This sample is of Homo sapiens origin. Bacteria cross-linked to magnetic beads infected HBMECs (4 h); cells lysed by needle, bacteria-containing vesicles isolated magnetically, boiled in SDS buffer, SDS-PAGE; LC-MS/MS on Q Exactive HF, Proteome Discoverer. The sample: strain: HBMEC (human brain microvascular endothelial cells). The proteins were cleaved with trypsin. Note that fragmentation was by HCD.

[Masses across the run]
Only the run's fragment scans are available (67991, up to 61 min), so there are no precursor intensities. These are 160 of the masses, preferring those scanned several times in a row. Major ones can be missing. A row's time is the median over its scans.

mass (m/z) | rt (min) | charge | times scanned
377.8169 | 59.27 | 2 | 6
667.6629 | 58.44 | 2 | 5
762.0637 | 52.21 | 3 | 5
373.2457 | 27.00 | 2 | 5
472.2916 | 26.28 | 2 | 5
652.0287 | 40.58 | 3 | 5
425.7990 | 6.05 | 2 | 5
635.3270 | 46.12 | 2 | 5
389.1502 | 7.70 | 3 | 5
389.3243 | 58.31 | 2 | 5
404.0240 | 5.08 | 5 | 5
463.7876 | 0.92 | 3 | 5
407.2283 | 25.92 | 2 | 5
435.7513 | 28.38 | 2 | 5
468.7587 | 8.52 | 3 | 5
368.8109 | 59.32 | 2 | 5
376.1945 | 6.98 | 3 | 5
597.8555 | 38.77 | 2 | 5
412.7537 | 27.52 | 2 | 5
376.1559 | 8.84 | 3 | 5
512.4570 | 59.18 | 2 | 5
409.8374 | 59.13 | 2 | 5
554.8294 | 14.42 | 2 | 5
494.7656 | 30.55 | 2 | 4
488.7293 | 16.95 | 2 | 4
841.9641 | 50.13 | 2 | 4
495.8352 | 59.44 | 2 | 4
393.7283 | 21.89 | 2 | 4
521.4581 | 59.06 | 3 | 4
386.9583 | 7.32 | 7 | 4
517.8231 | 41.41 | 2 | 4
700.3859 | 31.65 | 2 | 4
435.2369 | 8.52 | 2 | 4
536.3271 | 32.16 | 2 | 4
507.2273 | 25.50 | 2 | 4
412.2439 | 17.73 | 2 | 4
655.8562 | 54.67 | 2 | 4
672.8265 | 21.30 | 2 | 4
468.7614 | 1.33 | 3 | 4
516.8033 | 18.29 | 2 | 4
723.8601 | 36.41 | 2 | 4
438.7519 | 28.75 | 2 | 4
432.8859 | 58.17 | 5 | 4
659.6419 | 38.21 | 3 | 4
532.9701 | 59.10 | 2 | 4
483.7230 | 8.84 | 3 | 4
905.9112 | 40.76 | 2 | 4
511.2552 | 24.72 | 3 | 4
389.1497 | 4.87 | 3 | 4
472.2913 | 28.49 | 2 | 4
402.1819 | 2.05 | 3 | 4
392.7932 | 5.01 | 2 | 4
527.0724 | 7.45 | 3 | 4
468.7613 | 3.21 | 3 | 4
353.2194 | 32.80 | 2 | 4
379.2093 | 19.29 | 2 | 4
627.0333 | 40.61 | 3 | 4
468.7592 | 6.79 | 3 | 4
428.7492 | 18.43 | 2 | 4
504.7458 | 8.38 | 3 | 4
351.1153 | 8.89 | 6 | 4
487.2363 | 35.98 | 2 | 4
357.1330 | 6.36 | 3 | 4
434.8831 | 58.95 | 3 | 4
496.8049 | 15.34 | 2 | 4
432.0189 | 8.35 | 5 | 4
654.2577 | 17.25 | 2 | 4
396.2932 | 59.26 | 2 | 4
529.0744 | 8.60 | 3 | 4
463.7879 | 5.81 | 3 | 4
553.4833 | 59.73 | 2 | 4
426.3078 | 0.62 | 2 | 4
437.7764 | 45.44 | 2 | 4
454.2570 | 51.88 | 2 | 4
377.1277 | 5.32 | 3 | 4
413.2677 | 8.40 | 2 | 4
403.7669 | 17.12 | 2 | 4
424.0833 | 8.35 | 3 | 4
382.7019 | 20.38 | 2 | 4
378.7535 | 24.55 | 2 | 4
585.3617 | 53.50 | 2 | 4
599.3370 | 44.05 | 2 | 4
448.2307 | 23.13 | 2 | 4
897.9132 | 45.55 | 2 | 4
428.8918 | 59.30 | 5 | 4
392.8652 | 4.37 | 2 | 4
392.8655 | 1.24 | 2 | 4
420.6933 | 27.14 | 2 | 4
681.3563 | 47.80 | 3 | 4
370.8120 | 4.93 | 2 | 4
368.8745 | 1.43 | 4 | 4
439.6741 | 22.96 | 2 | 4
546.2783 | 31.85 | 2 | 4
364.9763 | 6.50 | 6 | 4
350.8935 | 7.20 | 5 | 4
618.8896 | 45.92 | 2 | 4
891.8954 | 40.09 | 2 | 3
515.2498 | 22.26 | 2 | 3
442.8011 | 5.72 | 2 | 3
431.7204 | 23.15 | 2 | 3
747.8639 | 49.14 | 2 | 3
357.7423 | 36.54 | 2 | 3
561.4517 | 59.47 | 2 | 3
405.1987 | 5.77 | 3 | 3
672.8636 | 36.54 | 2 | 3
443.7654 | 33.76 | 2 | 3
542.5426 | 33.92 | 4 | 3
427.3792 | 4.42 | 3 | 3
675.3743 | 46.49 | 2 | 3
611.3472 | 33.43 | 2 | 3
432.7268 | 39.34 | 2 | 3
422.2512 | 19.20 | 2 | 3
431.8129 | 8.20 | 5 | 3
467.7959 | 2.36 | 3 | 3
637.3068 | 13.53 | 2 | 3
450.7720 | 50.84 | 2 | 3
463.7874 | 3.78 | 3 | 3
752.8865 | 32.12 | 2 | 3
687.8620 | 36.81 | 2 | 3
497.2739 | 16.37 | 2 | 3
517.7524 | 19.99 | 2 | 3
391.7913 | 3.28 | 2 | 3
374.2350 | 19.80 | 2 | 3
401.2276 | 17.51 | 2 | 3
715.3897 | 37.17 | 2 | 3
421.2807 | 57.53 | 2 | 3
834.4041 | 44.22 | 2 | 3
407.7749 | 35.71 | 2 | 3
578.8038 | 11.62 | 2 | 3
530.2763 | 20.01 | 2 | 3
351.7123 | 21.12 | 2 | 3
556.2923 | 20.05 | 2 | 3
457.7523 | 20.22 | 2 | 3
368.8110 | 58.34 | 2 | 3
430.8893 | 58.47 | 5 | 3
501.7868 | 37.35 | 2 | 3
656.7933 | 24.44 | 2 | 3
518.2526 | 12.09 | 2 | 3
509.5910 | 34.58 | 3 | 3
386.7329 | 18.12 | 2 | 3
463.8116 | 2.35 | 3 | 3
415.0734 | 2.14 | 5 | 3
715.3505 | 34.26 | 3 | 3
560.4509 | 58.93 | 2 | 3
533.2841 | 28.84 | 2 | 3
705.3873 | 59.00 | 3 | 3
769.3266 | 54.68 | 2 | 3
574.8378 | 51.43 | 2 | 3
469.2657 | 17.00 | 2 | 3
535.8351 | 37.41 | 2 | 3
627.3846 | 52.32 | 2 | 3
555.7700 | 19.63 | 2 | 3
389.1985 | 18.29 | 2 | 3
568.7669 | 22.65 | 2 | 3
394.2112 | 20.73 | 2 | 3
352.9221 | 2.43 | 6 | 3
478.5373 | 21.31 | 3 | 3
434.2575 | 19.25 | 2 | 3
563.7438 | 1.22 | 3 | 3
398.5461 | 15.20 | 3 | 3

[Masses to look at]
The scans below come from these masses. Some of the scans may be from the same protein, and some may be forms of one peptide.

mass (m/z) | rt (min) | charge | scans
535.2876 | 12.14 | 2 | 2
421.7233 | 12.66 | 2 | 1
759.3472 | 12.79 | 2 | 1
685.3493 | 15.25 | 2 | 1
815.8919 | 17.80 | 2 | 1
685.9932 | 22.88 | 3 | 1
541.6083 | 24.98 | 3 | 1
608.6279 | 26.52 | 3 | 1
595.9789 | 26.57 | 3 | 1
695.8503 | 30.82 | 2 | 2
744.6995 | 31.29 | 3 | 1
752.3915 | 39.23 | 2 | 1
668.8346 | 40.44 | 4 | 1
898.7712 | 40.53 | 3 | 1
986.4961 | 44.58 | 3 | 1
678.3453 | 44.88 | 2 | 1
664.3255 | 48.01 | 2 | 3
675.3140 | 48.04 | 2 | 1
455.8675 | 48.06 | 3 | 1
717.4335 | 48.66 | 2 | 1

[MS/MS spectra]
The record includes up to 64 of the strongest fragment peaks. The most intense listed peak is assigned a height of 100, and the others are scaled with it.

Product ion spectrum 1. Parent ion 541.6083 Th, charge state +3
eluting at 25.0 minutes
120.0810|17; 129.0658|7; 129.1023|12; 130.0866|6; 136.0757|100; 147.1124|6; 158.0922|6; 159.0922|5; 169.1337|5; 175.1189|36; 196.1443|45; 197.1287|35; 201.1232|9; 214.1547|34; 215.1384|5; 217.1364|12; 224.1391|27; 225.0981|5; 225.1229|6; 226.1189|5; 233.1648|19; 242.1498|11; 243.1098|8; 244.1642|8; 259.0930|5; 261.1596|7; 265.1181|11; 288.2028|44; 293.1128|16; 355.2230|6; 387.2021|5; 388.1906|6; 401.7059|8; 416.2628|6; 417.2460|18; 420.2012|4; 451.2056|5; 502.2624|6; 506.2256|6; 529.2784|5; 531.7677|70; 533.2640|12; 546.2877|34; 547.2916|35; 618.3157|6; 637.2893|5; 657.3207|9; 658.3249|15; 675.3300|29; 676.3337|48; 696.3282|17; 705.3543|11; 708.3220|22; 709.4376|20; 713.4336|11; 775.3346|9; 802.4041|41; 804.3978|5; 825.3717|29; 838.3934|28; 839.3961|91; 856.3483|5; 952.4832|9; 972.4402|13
Call: WAHAGNAIPSSDQIR
Match confidence: very strong
Alternatives: none
Assigned peaks: 288.2028: y2, 802.4041: y7, 175.1189: y1, 708.3220: b7, 705.3543: y6, 401.7059: y7^2+, 416.2628: y3, 158.0922: y1-NH3, 618.3157: y5, 637.2893: b6, 159.0922: imm(W)

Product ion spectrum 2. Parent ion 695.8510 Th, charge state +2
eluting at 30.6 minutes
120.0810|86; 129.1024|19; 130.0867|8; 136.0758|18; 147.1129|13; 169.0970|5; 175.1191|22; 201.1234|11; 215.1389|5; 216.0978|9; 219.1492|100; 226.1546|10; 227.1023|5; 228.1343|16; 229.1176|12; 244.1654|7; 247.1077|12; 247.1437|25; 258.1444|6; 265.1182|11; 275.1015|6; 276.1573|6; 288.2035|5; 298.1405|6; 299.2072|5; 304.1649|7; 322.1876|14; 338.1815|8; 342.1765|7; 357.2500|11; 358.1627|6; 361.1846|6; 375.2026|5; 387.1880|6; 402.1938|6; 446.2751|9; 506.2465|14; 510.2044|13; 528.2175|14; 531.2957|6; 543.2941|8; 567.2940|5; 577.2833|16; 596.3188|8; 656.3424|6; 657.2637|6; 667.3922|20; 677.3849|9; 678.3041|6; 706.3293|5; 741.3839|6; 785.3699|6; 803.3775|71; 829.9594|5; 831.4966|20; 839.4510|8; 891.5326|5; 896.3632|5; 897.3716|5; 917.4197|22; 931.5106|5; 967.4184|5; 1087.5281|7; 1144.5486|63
Call: FVGGLNPEATEEK
Match confidence: very strong
Alternatives: none
Assigned peaks: 219.1492: a2, 120.0810: imm(F), 803.3775: y7, 1144.5486: y11, 247.1437: b2, 917.4197: y8, 129.1024: y1-H2O, 577.2833: y5, 228.1343: int. LN, 506.2465: y4, 147.1129: y1, 130.0867: y1-NH3, 1087.5281: y10, 342.1765: int. GGLN, 304.1649: b3, 258.1444: y2-H2O, 785.3699: y7-H2O, 276.1573: y2, 361.1846: b4, 298.1405: int. PEA, 387.1880: y3-H2O, 402.1938: y7^2+, 706.3293: y6, 227.1023: int. PE

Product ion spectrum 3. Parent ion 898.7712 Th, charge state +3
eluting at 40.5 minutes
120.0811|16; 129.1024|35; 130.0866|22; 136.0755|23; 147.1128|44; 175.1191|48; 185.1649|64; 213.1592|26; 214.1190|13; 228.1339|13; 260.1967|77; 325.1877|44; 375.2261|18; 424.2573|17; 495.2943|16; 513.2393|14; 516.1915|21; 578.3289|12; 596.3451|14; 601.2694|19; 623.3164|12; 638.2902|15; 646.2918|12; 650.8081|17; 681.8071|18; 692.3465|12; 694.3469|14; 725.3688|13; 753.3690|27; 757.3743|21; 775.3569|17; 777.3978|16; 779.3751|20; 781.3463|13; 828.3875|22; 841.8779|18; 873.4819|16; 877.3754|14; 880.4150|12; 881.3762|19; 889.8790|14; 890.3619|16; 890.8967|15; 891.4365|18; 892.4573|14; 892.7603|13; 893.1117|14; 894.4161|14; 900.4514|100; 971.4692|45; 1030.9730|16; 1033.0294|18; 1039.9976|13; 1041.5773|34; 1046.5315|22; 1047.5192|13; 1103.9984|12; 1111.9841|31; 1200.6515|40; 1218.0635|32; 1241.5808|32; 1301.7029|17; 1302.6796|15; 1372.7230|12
Call: unidentified

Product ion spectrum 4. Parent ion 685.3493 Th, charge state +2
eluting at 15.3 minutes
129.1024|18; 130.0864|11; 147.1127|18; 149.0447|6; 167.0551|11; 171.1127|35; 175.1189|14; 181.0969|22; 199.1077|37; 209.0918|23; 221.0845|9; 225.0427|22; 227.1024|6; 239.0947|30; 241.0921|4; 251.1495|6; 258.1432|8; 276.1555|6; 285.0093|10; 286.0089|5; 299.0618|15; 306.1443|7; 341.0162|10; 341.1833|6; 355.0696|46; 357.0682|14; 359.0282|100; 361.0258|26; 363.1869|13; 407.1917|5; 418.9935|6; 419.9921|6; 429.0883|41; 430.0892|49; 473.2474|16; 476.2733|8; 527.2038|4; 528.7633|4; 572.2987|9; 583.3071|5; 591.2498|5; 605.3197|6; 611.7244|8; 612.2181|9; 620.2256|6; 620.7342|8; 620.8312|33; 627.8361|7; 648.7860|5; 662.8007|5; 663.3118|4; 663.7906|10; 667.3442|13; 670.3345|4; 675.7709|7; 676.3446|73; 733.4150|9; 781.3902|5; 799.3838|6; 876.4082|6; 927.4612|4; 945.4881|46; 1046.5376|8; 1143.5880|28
Call: EPPTPDKEISEK
Match confidence: very strong
Alternatives: none
Assigned peaks: 676.3446: p-H2O^2+, 945.4881: y8, 199.1077: a2, 1143.5880: y10, 209.0918: b2-H2O, 129.1024: y1-H2O, 147.1127: y1, 473.2474: y8^2+, 363.1869: y3, 130.0864: y1-NH3, 733.4150: y6, 572.2987: y10^2+, 1046.5376: y9, 476.2733: y4, 258.1432: y2-H2O, 306.1443: b3-H2O, 605.3197: y5, 227.1024: b2, 276.1555: y2, 876.4082: b8-H2O, 341.1833: int. PDK, 407.1917: b4-H2O, 583.3071: int. PDKEI

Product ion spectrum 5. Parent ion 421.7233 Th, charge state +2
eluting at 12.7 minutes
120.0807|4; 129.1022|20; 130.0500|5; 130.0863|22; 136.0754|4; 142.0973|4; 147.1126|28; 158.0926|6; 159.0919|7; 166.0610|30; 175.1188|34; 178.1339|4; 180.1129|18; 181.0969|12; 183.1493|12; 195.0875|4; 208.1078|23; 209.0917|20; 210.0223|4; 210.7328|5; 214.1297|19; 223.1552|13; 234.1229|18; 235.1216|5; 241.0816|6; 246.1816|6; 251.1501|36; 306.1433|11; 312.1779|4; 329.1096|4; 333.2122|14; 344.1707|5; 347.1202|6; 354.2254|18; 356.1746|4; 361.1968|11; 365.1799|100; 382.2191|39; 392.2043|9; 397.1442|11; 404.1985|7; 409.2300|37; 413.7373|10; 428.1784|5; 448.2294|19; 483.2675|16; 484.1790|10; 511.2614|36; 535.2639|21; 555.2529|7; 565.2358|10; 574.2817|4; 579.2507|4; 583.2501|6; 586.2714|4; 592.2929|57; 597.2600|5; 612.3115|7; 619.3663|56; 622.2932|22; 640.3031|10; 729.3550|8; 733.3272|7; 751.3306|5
Call: IHGSDSVK
Match confidence: very strong
Alternatives: none
Assigned peaks: 365.1799: y7^2+, 592.2929: y6, 251.1501: b2, 147.1126: y1, 130.0863: y1-NH3, 129.1022: y1-H2O, 333.2122: y3, 223.1552: a2, 397.1442: int. HGSD, 729.3550: y7, 246.1816: y2, 347.1202: int. GSDS, 597.2600: b6, 579.2507: b6-H2O, 574.2817: y6-H2O, 356.1746: y7-H2O^2+

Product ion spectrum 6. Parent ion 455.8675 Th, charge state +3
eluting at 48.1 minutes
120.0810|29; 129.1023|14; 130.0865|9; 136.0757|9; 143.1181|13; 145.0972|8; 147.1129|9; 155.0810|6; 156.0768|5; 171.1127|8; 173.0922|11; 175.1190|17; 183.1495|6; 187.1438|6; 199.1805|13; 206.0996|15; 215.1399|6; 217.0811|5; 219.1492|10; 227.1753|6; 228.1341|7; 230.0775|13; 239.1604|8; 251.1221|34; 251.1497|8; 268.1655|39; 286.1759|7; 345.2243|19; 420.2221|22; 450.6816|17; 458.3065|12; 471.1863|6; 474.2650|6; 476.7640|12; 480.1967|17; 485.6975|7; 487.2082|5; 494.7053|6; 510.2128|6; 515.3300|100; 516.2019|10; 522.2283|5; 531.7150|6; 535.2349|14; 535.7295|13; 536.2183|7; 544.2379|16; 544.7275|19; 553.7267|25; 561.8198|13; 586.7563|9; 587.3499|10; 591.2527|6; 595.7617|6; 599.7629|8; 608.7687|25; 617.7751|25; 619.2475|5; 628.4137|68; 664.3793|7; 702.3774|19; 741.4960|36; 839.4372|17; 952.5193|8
Call: MFVGGLSWDTSK and a calcium ion in place of two protons (+37.947 Da), position not fixed by the fragments
Match confidence: weak
Alternatives: none
Assigned peaks: 251.1221: a2, 120.0810: imm(F), 608.7687: y11-H2O^2+, 617.7751: y11^2+, 544.2379: y10^2+, 129.1023: y1-H2O, 535.2349: y10-H2O^2+, 535.7295: y10-NH3^2+, 147.1129: y1, 130.0865: y1-NH3, 485.6975: y9-H2O^2+, 494.7053: y9^2+

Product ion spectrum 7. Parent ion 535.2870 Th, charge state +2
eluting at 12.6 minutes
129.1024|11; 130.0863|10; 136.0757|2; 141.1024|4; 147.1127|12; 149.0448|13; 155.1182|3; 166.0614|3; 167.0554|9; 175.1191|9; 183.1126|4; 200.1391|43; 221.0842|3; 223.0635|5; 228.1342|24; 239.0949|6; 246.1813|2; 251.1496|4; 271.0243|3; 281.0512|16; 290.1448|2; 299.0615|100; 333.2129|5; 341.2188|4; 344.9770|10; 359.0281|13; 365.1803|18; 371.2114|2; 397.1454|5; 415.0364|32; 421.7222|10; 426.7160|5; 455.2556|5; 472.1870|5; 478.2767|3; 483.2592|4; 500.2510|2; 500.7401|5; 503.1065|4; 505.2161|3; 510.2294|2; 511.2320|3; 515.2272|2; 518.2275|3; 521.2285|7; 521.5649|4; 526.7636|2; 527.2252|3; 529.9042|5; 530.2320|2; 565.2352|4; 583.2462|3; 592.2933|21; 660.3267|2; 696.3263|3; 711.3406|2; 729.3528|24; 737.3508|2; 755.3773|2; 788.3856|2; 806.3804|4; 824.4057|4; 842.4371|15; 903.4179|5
Relative to scan 5, the neutral mass is about 227.13 Da heavier. Recurring here: that scan's y1, y2, y3, y6, y7 and y7^2+. Shifted by that mass: that scan's b2 to 478.2767 (b4 here).
Call: NIIHGSDSVK
Match confidence: very strong
Alternatives: none
Assigned peaks: 200.1391: a2, 729.3528: y7, 228.1342: b2, 592.2933: y6, 365.1803: y7^2+, 842.4371: y8, 147.1127: y1, 129.1024: y1-H2O, 421.7222: y8^2+, 130.0863: y1-NH3, 397.1454: int. HGSD, 333.2129: y3, 341.2188: b3, 806.3804: b8-H2O, 478.2767: b4, 737.3508: b7, 711.3406: y7-H2O, 246.1813: y2

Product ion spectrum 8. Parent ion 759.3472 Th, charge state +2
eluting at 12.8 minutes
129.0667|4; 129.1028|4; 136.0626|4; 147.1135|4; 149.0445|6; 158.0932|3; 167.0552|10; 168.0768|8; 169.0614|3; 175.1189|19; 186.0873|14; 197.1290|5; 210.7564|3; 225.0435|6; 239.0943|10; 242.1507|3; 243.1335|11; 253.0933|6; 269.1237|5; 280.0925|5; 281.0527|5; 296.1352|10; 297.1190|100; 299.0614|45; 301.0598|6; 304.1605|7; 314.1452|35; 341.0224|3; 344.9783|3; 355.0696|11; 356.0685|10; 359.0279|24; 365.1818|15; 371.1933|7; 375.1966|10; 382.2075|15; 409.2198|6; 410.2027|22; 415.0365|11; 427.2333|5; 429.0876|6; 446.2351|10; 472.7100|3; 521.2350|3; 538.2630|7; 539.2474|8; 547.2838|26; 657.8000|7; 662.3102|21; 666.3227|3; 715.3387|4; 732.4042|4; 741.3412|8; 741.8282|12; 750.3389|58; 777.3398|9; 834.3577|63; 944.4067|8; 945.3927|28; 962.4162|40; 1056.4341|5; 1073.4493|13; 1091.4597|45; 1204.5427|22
Call: QGQLEQGDDTAAER
Match confidence: very strong
Alternatives: none
Assigned peaks: 297.1190: b3-NH3, 834.3577: y8, 750.3389: p-H2O^2+, 1091.4597: y10, 962.4162: y9, 314.1452: b3, 945.3927: y9-NH3, 547.2838: y5, 1204.5427: y11, 410.2027: b4-NH3, 662.3102: y6, 175.1189: y1, 186.0873: b2, 1073.4493: y10-H2O, 243.1335: int. LE, 446.2351: y4, 375.1966: y3, 296.1352: b3-H2O, 777.3398: y7, 168.0768: b2-H2O, 944.4067: y9-H2O, 539.2474: b5-NH3, 304.1605: y2, 657.8000: y12-H2O^2+, 371.1933: int. QLE, 538.2630: b5-H2O, 409.2198: b4-H2O, 427.2333: b4, 169.0614: b2-NH3, 666.3227: b6-H2O, 158.0932: a2, 242.1507: int. QL, 472.7100: y9-H2O^2+

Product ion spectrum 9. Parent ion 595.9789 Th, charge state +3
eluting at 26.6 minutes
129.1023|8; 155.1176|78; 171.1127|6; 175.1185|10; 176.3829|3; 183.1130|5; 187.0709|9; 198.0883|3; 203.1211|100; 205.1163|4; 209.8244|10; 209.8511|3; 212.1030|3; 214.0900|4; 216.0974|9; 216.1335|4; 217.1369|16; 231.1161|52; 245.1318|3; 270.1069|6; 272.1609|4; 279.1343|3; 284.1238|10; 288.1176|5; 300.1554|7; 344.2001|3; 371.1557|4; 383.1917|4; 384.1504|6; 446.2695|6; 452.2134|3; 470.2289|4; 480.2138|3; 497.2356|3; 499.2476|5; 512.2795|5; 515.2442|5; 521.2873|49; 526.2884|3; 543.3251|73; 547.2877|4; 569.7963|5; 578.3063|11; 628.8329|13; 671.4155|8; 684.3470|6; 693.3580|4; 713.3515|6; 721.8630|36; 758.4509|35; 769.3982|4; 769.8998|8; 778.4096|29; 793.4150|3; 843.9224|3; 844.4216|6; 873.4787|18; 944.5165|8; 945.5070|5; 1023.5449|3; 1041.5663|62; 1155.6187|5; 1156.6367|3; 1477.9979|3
Call: VMLGETNPADSKPGTIR
Match confidence: very strong
Alternatives: none
Assigned peaks: 203.1211: a2, 543.3251: y5, 1041.5663: y10, 231.1161: b2, 521.2873: y10^2+, 721.8630: y14^2+, 758.4509: y7, 778.4096: y15^2+, 873.4787: y8, 217.1369: int. ML-CO, 628.8329: y12^2+, 578.3063: y11^2+, 284.1238: int. PAD, 175.1185: y1, 216.0974: int. TN, 187.0709: int. GE, 944.5165: y9, 671.4155: y6, 769.8998: y15-NH3^2+, 300.1554: int. LGE, 713.3515: y14-NH3^2+, 684.3470: y13-H2O^2+, 446.2695: y4, 171.1127: int. LG, 270.1069: int. GET-H2O, 844.4216: y16^2+ 13C, 1155.6187: y11, 499.2476: int. PADSK, 569.7963: y11-NH3^2+, 512.2795: y10-H2O^2+, 288.1176: int. GET, 693.3580: y13^2+, 272.1609: int. GTI, 371.1557: int. PADS, 216.1335: int. SK, 769.3982: y15-H2O^2+, 245.1318: int. ML, 1023.5449: y10-H2O, 344.2001: b3, 843.9224: y16^2+, 212.1030: int. NP, 198.0883: int. TN-H2O

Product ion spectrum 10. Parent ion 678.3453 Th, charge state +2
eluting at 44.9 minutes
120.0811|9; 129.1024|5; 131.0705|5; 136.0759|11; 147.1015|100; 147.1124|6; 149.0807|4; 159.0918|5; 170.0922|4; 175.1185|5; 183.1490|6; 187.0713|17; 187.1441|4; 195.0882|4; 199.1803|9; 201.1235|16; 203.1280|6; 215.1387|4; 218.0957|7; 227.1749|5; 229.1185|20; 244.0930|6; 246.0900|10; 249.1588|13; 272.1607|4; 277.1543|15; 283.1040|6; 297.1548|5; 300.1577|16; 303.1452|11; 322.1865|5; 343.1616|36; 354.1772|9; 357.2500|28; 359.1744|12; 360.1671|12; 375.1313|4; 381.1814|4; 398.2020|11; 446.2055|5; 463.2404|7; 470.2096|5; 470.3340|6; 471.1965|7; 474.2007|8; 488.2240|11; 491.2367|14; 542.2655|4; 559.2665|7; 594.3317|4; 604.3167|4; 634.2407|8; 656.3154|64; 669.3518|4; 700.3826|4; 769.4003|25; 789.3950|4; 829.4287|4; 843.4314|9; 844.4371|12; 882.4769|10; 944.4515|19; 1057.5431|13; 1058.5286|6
Call: VENMIIPAQGHF
Match confidence: very strong
Alternatives: none
Assigned peaks: 656.3154: y6, 343.1616: b3, 769.4003: y7, 229.1185: b2, 201.1235: a2, 491.2367: int. PAQGH, 360.1671: y3, 359.1744: int. NMI, 303.1452: y2, 488.2240: y4, 882.4769: y8, 120.0811: imm(F), 354.1772: int. PAQG, 474.2007: b4, 559.2665: y5, 471.1965: y4-NH3, 297.1548: int. PAQ, 446.2055: a4, 375.1313: int. ENM

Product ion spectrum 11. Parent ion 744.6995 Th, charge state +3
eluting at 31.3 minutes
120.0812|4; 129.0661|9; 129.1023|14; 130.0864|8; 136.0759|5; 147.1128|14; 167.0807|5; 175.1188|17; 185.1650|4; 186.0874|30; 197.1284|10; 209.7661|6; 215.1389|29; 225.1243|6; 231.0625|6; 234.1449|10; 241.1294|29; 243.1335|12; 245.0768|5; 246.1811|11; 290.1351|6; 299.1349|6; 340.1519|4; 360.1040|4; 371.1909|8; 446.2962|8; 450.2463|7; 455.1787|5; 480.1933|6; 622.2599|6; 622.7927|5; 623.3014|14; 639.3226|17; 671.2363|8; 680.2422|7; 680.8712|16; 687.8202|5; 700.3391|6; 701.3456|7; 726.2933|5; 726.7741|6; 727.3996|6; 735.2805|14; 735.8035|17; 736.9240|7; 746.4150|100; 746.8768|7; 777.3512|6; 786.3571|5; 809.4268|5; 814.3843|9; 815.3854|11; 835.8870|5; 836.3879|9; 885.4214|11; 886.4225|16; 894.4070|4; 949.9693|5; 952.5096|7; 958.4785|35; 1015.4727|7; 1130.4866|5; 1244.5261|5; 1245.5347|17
Call: GAGMP[Oxidation]GQHGQITQQELDTVVK + a sodium ion in place of a proton (+21.982 Da) (site open)
Match confidence: weak
Alternatives: none
Assigned peaks: 958.4785: y17^2+, 186.0874: b3, 215.1389: y4-NH3^2+, 147.1128: y1, 129.1023: y1-H2O, 246.1811: y2, 129.0661: b2, 836.3879: b16^2+, 130.0864: y1-NH3, 446.2962: y4, 299.1349: int. P[Oxidation]GQ, 949.9693: y17-NH3^2+

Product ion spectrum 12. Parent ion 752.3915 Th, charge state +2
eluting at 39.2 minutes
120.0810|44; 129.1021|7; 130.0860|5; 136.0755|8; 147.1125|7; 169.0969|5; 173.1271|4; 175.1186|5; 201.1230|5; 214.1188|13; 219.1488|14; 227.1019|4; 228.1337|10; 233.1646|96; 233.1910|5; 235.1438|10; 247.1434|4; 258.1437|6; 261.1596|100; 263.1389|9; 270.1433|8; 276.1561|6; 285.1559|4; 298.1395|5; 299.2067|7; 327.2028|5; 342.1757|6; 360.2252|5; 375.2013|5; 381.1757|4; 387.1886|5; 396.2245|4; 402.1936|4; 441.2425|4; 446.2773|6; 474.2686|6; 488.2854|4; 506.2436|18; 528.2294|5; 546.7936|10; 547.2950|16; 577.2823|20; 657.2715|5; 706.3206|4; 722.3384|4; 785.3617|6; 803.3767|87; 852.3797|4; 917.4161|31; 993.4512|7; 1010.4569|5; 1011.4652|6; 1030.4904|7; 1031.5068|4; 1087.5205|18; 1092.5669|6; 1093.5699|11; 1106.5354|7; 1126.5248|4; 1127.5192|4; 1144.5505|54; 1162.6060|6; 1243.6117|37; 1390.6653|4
Against scan 2, this peptide measures about 113.08 Da heavier. The peaks in common include scan 2's y4, y5, y6, y7, y7^2+, y8, y10 and y11. Moved by the same mass: that scan's b2 to 360.2252 (b3 here), b4 to 474.2686 (b5 here).
Call: IFVGGLNPEATEEK
Match confidence: very strong
Alternatives: none
Assigned peaks: 261.1596: b2, 233.1646: a2, 803.3767: y7, 1144.5505: y11, 120.0810: imm(F), 1243.6117: y12, 917.4161: y8, 577.2823: y5, 506.2436: y4, 1087.5205: y10, 219.1488: int. FV-CO, 214.1188: int. VGG, 228.1337: int. LN, 129.1021: y1-H2O, 1030.4904: y9, 147.1125: y1, 342.1757: int. GGLN, 258.1437: y2-H2O, 474.2686: b5, 785.3617: y7-H2O, 276.1561: y2, 446.2773: a5, 657.2715: int. PEATEE, 327.2028: int. VGGL, 360.2252: b3, 298.1395: int. PEA, 130.0860: y1-NH3, 528.2294: int. PEATE, 387.1886: y3-H2O, 706.3206: y6, 1127.5192: y11-NH3, 402.1936: y7^2+, 247.1434: int. FV, 1390.6653: y13, 285.1559: int. GLN, 227.1019: int. PE, 1126.5248: y11-H2O

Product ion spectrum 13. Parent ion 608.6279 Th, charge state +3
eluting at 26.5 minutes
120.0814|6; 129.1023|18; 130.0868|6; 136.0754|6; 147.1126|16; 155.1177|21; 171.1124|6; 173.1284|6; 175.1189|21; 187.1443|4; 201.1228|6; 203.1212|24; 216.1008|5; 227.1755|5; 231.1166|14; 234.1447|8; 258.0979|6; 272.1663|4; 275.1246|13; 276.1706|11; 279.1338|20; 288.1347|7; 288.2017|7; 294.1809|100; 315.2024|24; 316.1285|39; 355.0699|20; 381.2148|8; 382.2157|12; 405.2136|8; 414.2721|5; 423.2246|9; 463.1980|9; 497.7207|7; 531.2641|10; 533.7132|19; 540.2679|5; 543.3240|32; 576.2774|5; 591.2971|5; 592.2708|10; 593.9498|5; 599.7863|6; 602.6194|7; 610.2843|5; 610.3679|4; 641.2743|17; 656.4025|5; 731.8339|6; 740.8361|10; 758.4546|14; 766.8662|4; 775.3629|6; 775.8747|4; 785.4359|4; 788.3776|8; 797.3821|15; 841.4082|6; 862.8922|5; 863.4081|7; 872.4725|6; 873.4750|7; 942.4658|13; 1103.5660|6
Against scan 9, the neutral mass is about 37.95 Da heavier. Recurring here: that scan's b2, y1, y5 and y7. Moved by the same mass, divided by the ion's charge: that scan's y10^2+ to 540.2679, y14^2+ to 740.8361, y15^2+ to 797.3821, y16^2+ to 862.8922.
Call: VMLGETNPADSKPGTIR plus a calcium ion in place of two protons (+37.947 Da), site not determined
Match confidence: strong
Alternatives: none
Assigned peaks: 543.3240: y5, 203.1212: a2, 175.1189: y1, 641.2743: b12^2+, 797.3821: y15^2+, 231.1166: b2, 758.4546: y7, 531.2641: y10-H2O^2+, 740.8361: y14^2+, 788.3776: y15-H2O^2+, 288.2017: y2, 602.6194: p-H2O^3+, 731.8339: y14-H2O^2+, 862.8922: y16^2+, 540.2679: y10^2+, 272.1663: y5^2+

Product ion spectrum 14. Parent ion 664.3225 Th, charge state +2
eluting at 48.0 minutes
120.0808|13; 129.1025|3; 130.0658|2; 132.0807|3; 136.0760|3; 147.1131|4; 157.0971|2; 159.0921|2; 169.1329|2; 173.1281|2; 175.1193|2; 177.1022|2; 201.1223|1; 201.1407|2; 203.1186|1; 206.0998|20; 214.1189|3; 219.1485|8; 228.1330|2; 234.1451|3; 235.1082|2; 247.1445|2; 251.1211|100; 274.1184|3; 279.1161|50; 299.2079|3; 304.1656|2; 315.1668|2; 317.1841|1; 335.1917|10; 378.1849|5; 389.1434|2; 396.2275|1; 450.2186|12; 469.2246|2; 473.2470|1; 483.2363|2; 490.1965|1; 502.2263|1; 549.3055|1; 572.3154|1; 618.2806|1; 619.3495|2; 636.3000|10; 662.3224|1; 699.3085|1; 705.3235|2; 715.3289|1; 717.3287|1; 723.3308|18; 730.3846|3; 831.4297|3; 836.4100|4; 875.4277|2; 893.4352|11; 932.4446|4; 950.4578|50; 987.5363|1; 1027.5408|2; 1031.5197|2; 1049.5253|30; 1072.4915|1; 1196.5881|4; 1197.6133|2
Call: MFVGGLSWDTSK
Match confidence: very strong
Alternatives: none
Assigned peaks: 251.1211: a2, 279.1161: b2, 950.4578: y9, 1049.5253: y10, 723.3308: y6, 120.0808: imm(F), 450.2186: y4, 893.4352: y8, 335.1917: y3, 636.3000: y5, 219.1485: int. FV-CO, 378.1849: b3, 147.1131: y1, 1196.5881: y11, 836.4100: y7, 932.4446: y9-H2O, 234.1451: y2, 214.1189: int. VGG, 129.1025: y1-H2O, 274.1184: int. SW, 247.1445: int. FV, 389.1434: int. SWD, 159.0921: imm(W), 315.1668: int. GGLS, 157.0971: int. VG, 304.1656: int. FVG, 875.4277: y8-H2O, 705.3235: y6-H2O, 228.1330: int. GGL, 1031.5197: y10-H2O, 173.1281: int. LS-CO, 201.1223: int. LS, 502.2263: int. LSWD, 490.1965: int. SWDT, 317.1841: y3-H2O

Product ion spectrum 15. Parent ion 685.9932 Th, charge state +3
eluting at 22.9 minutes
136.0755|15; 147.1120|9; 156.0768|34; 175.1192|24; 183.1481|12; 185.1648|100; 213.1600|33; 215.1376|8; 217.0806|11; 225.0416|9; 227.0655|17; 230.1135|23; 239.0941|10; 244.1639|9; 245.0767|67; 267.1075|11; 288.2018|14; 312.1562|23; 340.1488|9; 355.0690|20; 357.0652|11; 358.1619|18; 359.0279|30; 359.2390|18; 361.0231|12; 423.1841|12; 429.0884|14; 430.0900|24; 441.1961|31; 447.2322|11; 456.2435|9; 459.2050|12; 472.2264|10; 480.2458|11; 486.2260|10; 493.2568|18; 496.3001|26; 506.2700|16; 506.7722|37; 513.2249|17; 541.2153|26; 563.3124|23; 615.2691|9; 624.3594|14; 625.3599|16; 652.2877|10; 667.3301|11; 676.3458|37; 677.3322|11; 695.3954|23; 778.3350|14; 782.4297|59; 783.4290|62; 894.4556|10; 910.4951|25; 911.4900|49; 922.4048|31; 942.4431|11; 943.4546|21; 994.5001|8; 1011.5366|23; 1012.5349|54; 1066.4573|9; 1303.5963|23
Call: LVSGMQHPGSAGGVYETTQH
Match confidence: strong
Alternatives: none
Assigned peaks: 185.1648: a2, 156.0768: y1, 213.1600: b2, 922.4048: y18^2+, 1303.5963: y13, 136.0755: imm(Y), 778.3350: y6, 459.2050: y8-NH3^2+, 942.4431: b19-NH3^2+, 267.1075: y2-NH3, 652.2877: y13^2+, 486.2260: y4, 615.2691: y5

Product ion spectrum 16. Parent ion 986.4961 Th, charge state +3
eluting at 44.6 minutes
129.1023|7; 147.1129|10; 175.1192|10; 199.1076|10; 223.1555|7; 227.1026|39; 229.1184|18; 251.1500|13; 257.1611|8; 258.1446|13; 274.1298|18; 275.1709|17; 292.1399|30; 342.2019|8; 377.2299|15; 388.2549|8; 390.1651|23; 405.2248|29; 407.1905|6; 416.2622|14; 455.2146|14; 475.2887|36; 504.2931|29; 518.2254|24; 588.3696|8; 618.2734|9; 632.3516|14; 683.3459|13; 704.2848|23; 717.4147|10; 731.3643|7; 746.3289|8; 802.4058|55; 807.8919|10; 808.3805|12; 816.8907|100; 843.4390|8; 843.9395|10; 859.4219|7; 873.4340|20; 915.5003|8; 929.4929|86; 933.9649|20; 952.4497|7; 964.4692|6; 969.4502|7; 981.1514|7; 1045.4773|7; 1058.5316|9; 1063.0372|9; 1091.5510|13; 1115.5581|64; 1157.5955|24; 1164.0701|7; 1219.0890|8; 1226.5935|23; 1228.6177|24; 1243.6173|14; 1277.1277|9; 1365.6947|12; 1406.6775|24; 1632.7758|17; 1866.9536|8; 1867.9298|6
Against scan 1, this peptide measures about 1334.66 Da heavier. The peaks in common include that scan's y1, y3 and y7.
Call: GPHLVQSDGTVPFWAHAGNAIPSSDQIR
Match confidence: strong
Alternatives: none
Assigned peaks: 802.4058: y7, 292.1399: b3, 504.2931: b5, 405.2248: b4, 1157.5955: y11, 1228.6177: y12, 933.9649: y17^2+, 274.1298: b3-H2O, 377.2299: a4, 416.2622: y3, 632.3516: b6, 683.3459: y13^2+, 1091.5510: b11, 258.1446: int. GTV, 1365.6947: y13, 175.1192: y1, 1277.1277: y24^2+, 915.5003: y8, 1219.0890: y23-NH3^2+
Likely also present: IDLPEYQGEPDEISIQK (2+, m/z 987.49): 147.1129: y1, 229.1184: b2, 275.1709: y2, 342.2019: b3, 388.2549: y3, 475.2887: y4, 588.3696: y5, 717.4147: y6, 731.3643: b6, 859.4219: b7, 929.4929: y8, 1045.4773: b9, 1058.5316: y9, 1115.5581: y10, 1243.6173: y11, 1406.6775: y12, 1632.7758: y14

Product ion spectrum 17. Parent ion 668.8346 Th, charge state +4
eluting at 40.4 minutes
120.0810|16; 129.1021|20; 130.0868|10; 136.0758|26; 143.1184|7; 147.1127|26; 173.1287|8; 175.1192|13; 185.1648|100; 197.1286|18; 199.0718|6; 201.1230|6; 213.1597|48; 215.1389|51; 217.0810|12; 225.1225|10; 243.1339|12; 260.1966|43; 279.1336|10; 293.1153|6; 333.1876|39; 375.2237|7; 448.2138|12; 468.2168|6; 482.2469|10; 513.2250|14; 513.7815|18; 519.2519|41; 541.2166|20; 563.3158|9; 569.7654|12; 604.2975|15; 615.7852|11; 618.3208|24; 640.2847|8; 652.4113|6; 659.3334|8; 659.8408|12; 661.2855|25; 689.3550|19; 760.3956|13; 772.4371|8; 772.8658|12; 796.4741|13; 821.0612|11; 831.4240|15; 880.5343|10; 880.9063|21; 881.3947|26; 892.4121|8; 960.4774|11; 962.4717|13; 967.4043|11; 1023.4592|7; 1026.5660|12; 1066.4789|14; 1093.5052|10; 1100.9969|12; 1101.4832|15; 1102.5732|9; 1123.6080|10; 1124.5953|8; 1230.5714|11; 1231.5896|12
Compared with scan 15, the neutral mass is about 616.35 Da heavier. Recurring here: that scan's b2. Shifted by that mass, divided by the ion's charge: that scan's y1 to 772.4371 (y6 here), y13^2+ to 960.4774 (y18^2+ here).
Call: LVSGMQHPGSAGGVYETTQHFIDIK
Match confidence: strong
Alternatives: none
Assigned peaks: 185.1648: a2, 213.1597: b2, 260.1966: y2, 147.1127: y1, 136.0758: imm(Y), 129.1021: y1-H2O, 120.0810: imm(F), 960.4774: y18^2+, 130.0868: y1-NH3, 772.4371: y6, 375.2237: y3, 468.2168: int. TTQH
Likely also present: ELSESQVHMMAAAVADGTR (3+, m/z 668.32): 175.1192: y1, 243.1339: b2, 333.1876: y3, 448.2138: y4, 519.2519: y5, 618.3208: y6, 689.3550: y7, 760.3956: y8, 962.4717: y10, 1093.5052: y11, 1230.5714: y12

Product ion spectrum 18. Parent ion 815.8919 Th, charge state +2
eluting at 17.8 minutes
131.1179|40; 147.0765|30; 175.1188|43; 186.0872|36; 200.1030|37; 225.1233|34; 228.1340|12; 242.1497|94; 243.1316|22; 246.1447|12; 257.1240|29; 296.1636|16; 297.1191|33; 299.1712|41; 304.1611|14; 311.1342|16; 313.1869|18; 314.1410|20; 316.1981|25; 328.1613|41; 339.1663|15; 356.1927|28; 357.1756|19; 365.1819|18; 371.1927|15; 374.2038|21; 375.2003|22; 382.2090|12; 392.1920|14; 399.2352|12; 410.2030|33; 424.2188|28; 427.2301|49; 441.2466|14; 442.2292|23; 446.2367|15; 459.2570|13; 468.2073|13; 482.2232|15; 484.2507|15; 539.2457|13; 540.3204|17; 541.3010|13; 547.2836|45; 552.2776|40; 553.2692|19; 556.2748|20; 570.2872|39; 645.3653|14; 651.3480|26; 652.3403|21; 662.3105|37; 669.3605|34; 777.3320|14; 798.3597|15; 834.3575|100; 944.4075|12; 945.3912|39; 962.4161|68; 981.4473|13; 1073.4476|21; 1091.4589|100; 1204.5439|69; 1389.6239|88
Compared with scan 8, this peptide measures about 113.09 Da heavier. Recurring here: that scan's y4, y5, y6, y7, y8, y9, y10 and y11. Shifted by that mass: scan 8's b2 to 299.1712 (b3 here), b3 to 427.2301 (b4 here).
Call: LQGQLEQGDDTAAER
Match confidence: very strong
Alternatives: none
Assigned peaks: 1091.4589: y10, 834.3575: y8, 242.1497: b2, 1389.6239: y13, 1204.5439: y11, 962.4161: y9, 427.2301: b4, 547.2836: y5, 175.1188: y1, 299.1712: b3, 945.3912: y9-NH3, 662.3105: y6, 186.0872: int. QG, 225.1233: b2-NH3, 669.3605: b6, 410.2030: b4-NH3, 651.3480: b6-H2O, 375.2003: y3, 243.1316: int. LE, 1073.4476: y10-H2O, 446.2367: y4, 371.1927: int. QLE, 777.3320: y7, 304.1611: y2, 399.2352: a4, 944.4075: y9-H2O

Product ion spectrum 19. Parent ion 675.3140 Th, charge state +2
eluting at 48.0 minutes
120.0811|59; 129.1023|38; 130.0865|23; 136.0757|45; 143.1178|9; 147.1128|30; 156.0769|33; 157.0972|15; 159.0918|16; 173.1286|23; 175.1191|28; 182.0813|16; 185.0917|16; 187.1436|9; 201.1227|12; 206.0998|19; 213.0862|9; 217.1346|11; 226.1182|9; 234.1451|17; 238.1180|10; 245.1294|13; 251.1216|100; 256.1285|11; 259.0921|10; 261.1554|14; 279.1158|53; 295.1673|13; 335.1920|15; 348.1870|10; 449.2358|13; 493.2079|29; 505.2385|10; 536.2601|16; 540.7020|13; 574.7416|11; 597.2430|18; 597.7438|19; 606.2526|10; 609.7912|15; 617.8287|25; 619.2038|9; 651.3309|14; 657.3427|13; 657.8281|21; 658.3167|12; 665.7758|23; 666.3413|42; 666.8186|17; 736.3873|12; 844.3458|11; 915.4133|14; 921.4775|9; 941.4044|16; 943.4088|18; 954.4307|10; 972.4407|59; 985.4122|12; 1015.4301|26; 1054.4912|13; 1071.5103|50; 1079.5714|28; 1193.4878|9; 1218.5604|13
Relative to scan 14, the neutral mass is about 21.98 Da heavier. Recurring here: scan 14's b2, y1, y2 and y3. Shifted by that mass: scan 14's y8 to 915.4133, y9 to 972.4407, y10 to 1071.5103, y11 to 1218.5604.
Call: MFVGGLSWDTSK, carrying a sodium ion in place of a proton (+21.982 Da) at an undetermined site
Match confidence: strong
Alternatives: none
Assigned peaks: 251.1216: a2, 972.4407: y9, 120.0811: imm(F), 279.1158: b2, 1071.5103: y10, 129.1023: y1-H2O, 147.1128: y1, 1015.4301: b9, 173.1286: int. LS-CO, 130.0865: y1-NH3, 234.1451: y2, 159.0918: imm(W), 536.2601: y10^2+, 609.7912: y11^2+, 335.1920: y3, 157.0972: int. VG, 915.4133: y8, 1054.4912: y10-NH3, 1218.5604: y11, 201.1227: int. LS, 954.4307: y9-H2O

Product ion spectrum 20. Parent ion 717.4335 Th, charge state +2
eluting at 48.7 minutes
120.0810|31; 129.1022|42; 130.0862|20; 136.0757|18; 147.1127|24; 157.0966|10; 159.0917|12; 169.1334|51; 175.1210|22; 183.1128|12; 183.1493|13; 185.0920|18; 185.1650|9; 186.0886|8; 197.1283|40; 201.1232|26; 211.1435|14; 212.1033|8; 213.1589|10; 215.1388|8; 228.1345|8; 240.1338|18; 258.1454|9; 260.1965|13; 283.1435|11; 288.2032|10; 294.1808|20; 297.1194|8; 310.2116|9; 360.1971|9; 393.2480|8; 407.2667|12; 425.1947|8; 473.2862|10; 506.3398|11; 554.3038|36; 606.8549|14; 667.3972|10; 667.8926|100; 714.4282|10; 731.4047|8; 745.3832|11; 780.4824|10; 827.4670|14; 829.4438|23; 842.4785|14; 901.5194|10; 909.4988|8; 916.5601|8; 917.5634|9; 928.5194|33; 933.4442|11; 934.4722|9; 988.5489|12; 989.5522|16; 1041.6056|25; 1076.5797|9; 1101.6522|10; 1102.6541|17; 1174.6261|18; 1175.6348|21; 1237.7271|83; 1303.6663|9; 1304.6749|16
Call: VPPVIVLENQGLR
Match confidence: very strong
Alternatives: none
Assigned peaks: 667.8926: y12^2+, 1237.7271: y11, 169.1334: a2, 197.1283: b2, 928.5194: y8, 1041.6056: y9, 175.1210: y1, 294.1808: b3, 407.2667: int. PPVI, 288.2032: y2, 473.2862: y4, 310.2116: int. PVI, 393.2480: b4

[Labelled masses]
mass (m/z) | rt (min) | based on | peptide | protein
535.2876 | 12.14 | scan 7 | NIIHGSDSVK | NME2 (or a close relative)
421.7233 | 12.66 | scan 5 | IHGSDSVK | NME2 (or a close relative)
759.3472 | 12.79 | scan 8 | QGQLEQGDDTAAER | ABCF1
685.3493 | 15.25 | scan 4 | EPPTPDKEISEK | LMAN1
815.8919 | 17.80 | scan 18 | LQGQLEQGDDTAAER | ABCF1
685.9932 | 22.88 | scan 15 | LVSGMQHPGSAGGVYETTQH | LMAN1
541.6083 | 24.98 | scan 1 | WAHAGNAIPSSDQIR | LMAN1
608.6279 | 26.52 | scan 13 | VMLGETNPADSKPGTIR and a calcium ion in place of two protons (+37.947 Da), position not fixed by the fragments | NME2 (or a close relative)
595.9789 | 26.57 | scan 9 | VMLGETNPADSKPGTIR | NME2 (or a close relative)
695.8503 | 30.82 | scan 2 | FVGGLNPEATEEK | a variant or close relative of HNRNPAB
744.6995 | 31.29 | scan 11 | GAGMP[Oxidation]GQHGQITQQELDTVVK, carrying a sodium ion in place of a proton (+21.982 Da) at an undetermined site (only a guess) | LMAN1, if the peptide is right
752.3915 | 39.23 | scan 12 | IFVGGLNPEATEEK | a variant or close relative of HNRNPAB
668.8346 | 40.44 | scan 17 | LVSGMQHPGSAGGVYETTQHFIDIK | LMAN1
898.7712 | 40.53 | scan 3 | no label | -
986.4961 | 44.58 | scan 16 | GPHLVQSDGTVPFWAHAGNAIPSSDQIR | LMAN1
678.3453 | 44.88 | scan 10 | VENMIIPAQGHF | LMAN1
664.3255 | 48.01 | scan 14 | MFVGGLSWDTSK | HNRNPAB
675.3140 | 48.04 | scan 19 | MFVGGLSWDTSK with a sodium ion in place of a proton (+21.982 Da); the site is not settled | HNRNPAB
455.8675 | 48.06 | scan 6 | MFVGGLSWDTSK and a calcium ion in place of two protons (+37.947 Da), position not fixed by the fragments (only a guess) | HNRNPAB, if the peptide is right
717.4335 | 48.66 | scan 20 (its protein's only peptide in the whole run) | VPPVIVLENQGLR | EMC9 (rests on one peptide)

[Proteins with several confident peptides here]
- Scans 1, 4, 10, 15, 16 and 17: 6 peptides of Protein ERGIC-53 (LMAN1, P49257). These scans cover residues 54-81, 233-244, 273-284 and 416-440 of its 510 residues. Scan 11 may belong here too.
- Scans 2, 12, 14 and 19: 3 peptides of Heterogeneous nuclear ribonucleoprotein A/B (HNRNPAB, Q99729) or of its close relatives. Scan 6 may belong here too.
- Scans 5, 7, 9 and 13: 3 peptides of Isoform 3 of Nucleoside diphosphate kinase B (NME2, P22392-2). These scans cover residues 89-105 and 230-239 of its 267 residues. Each could also come from a close relative.
- Scans 8 and 18: 2 peptides of ATP-binding cassette sub-family F member 1 (ABCF1, Q8NE71). These scans cover residues 397-411 of its 845 residues.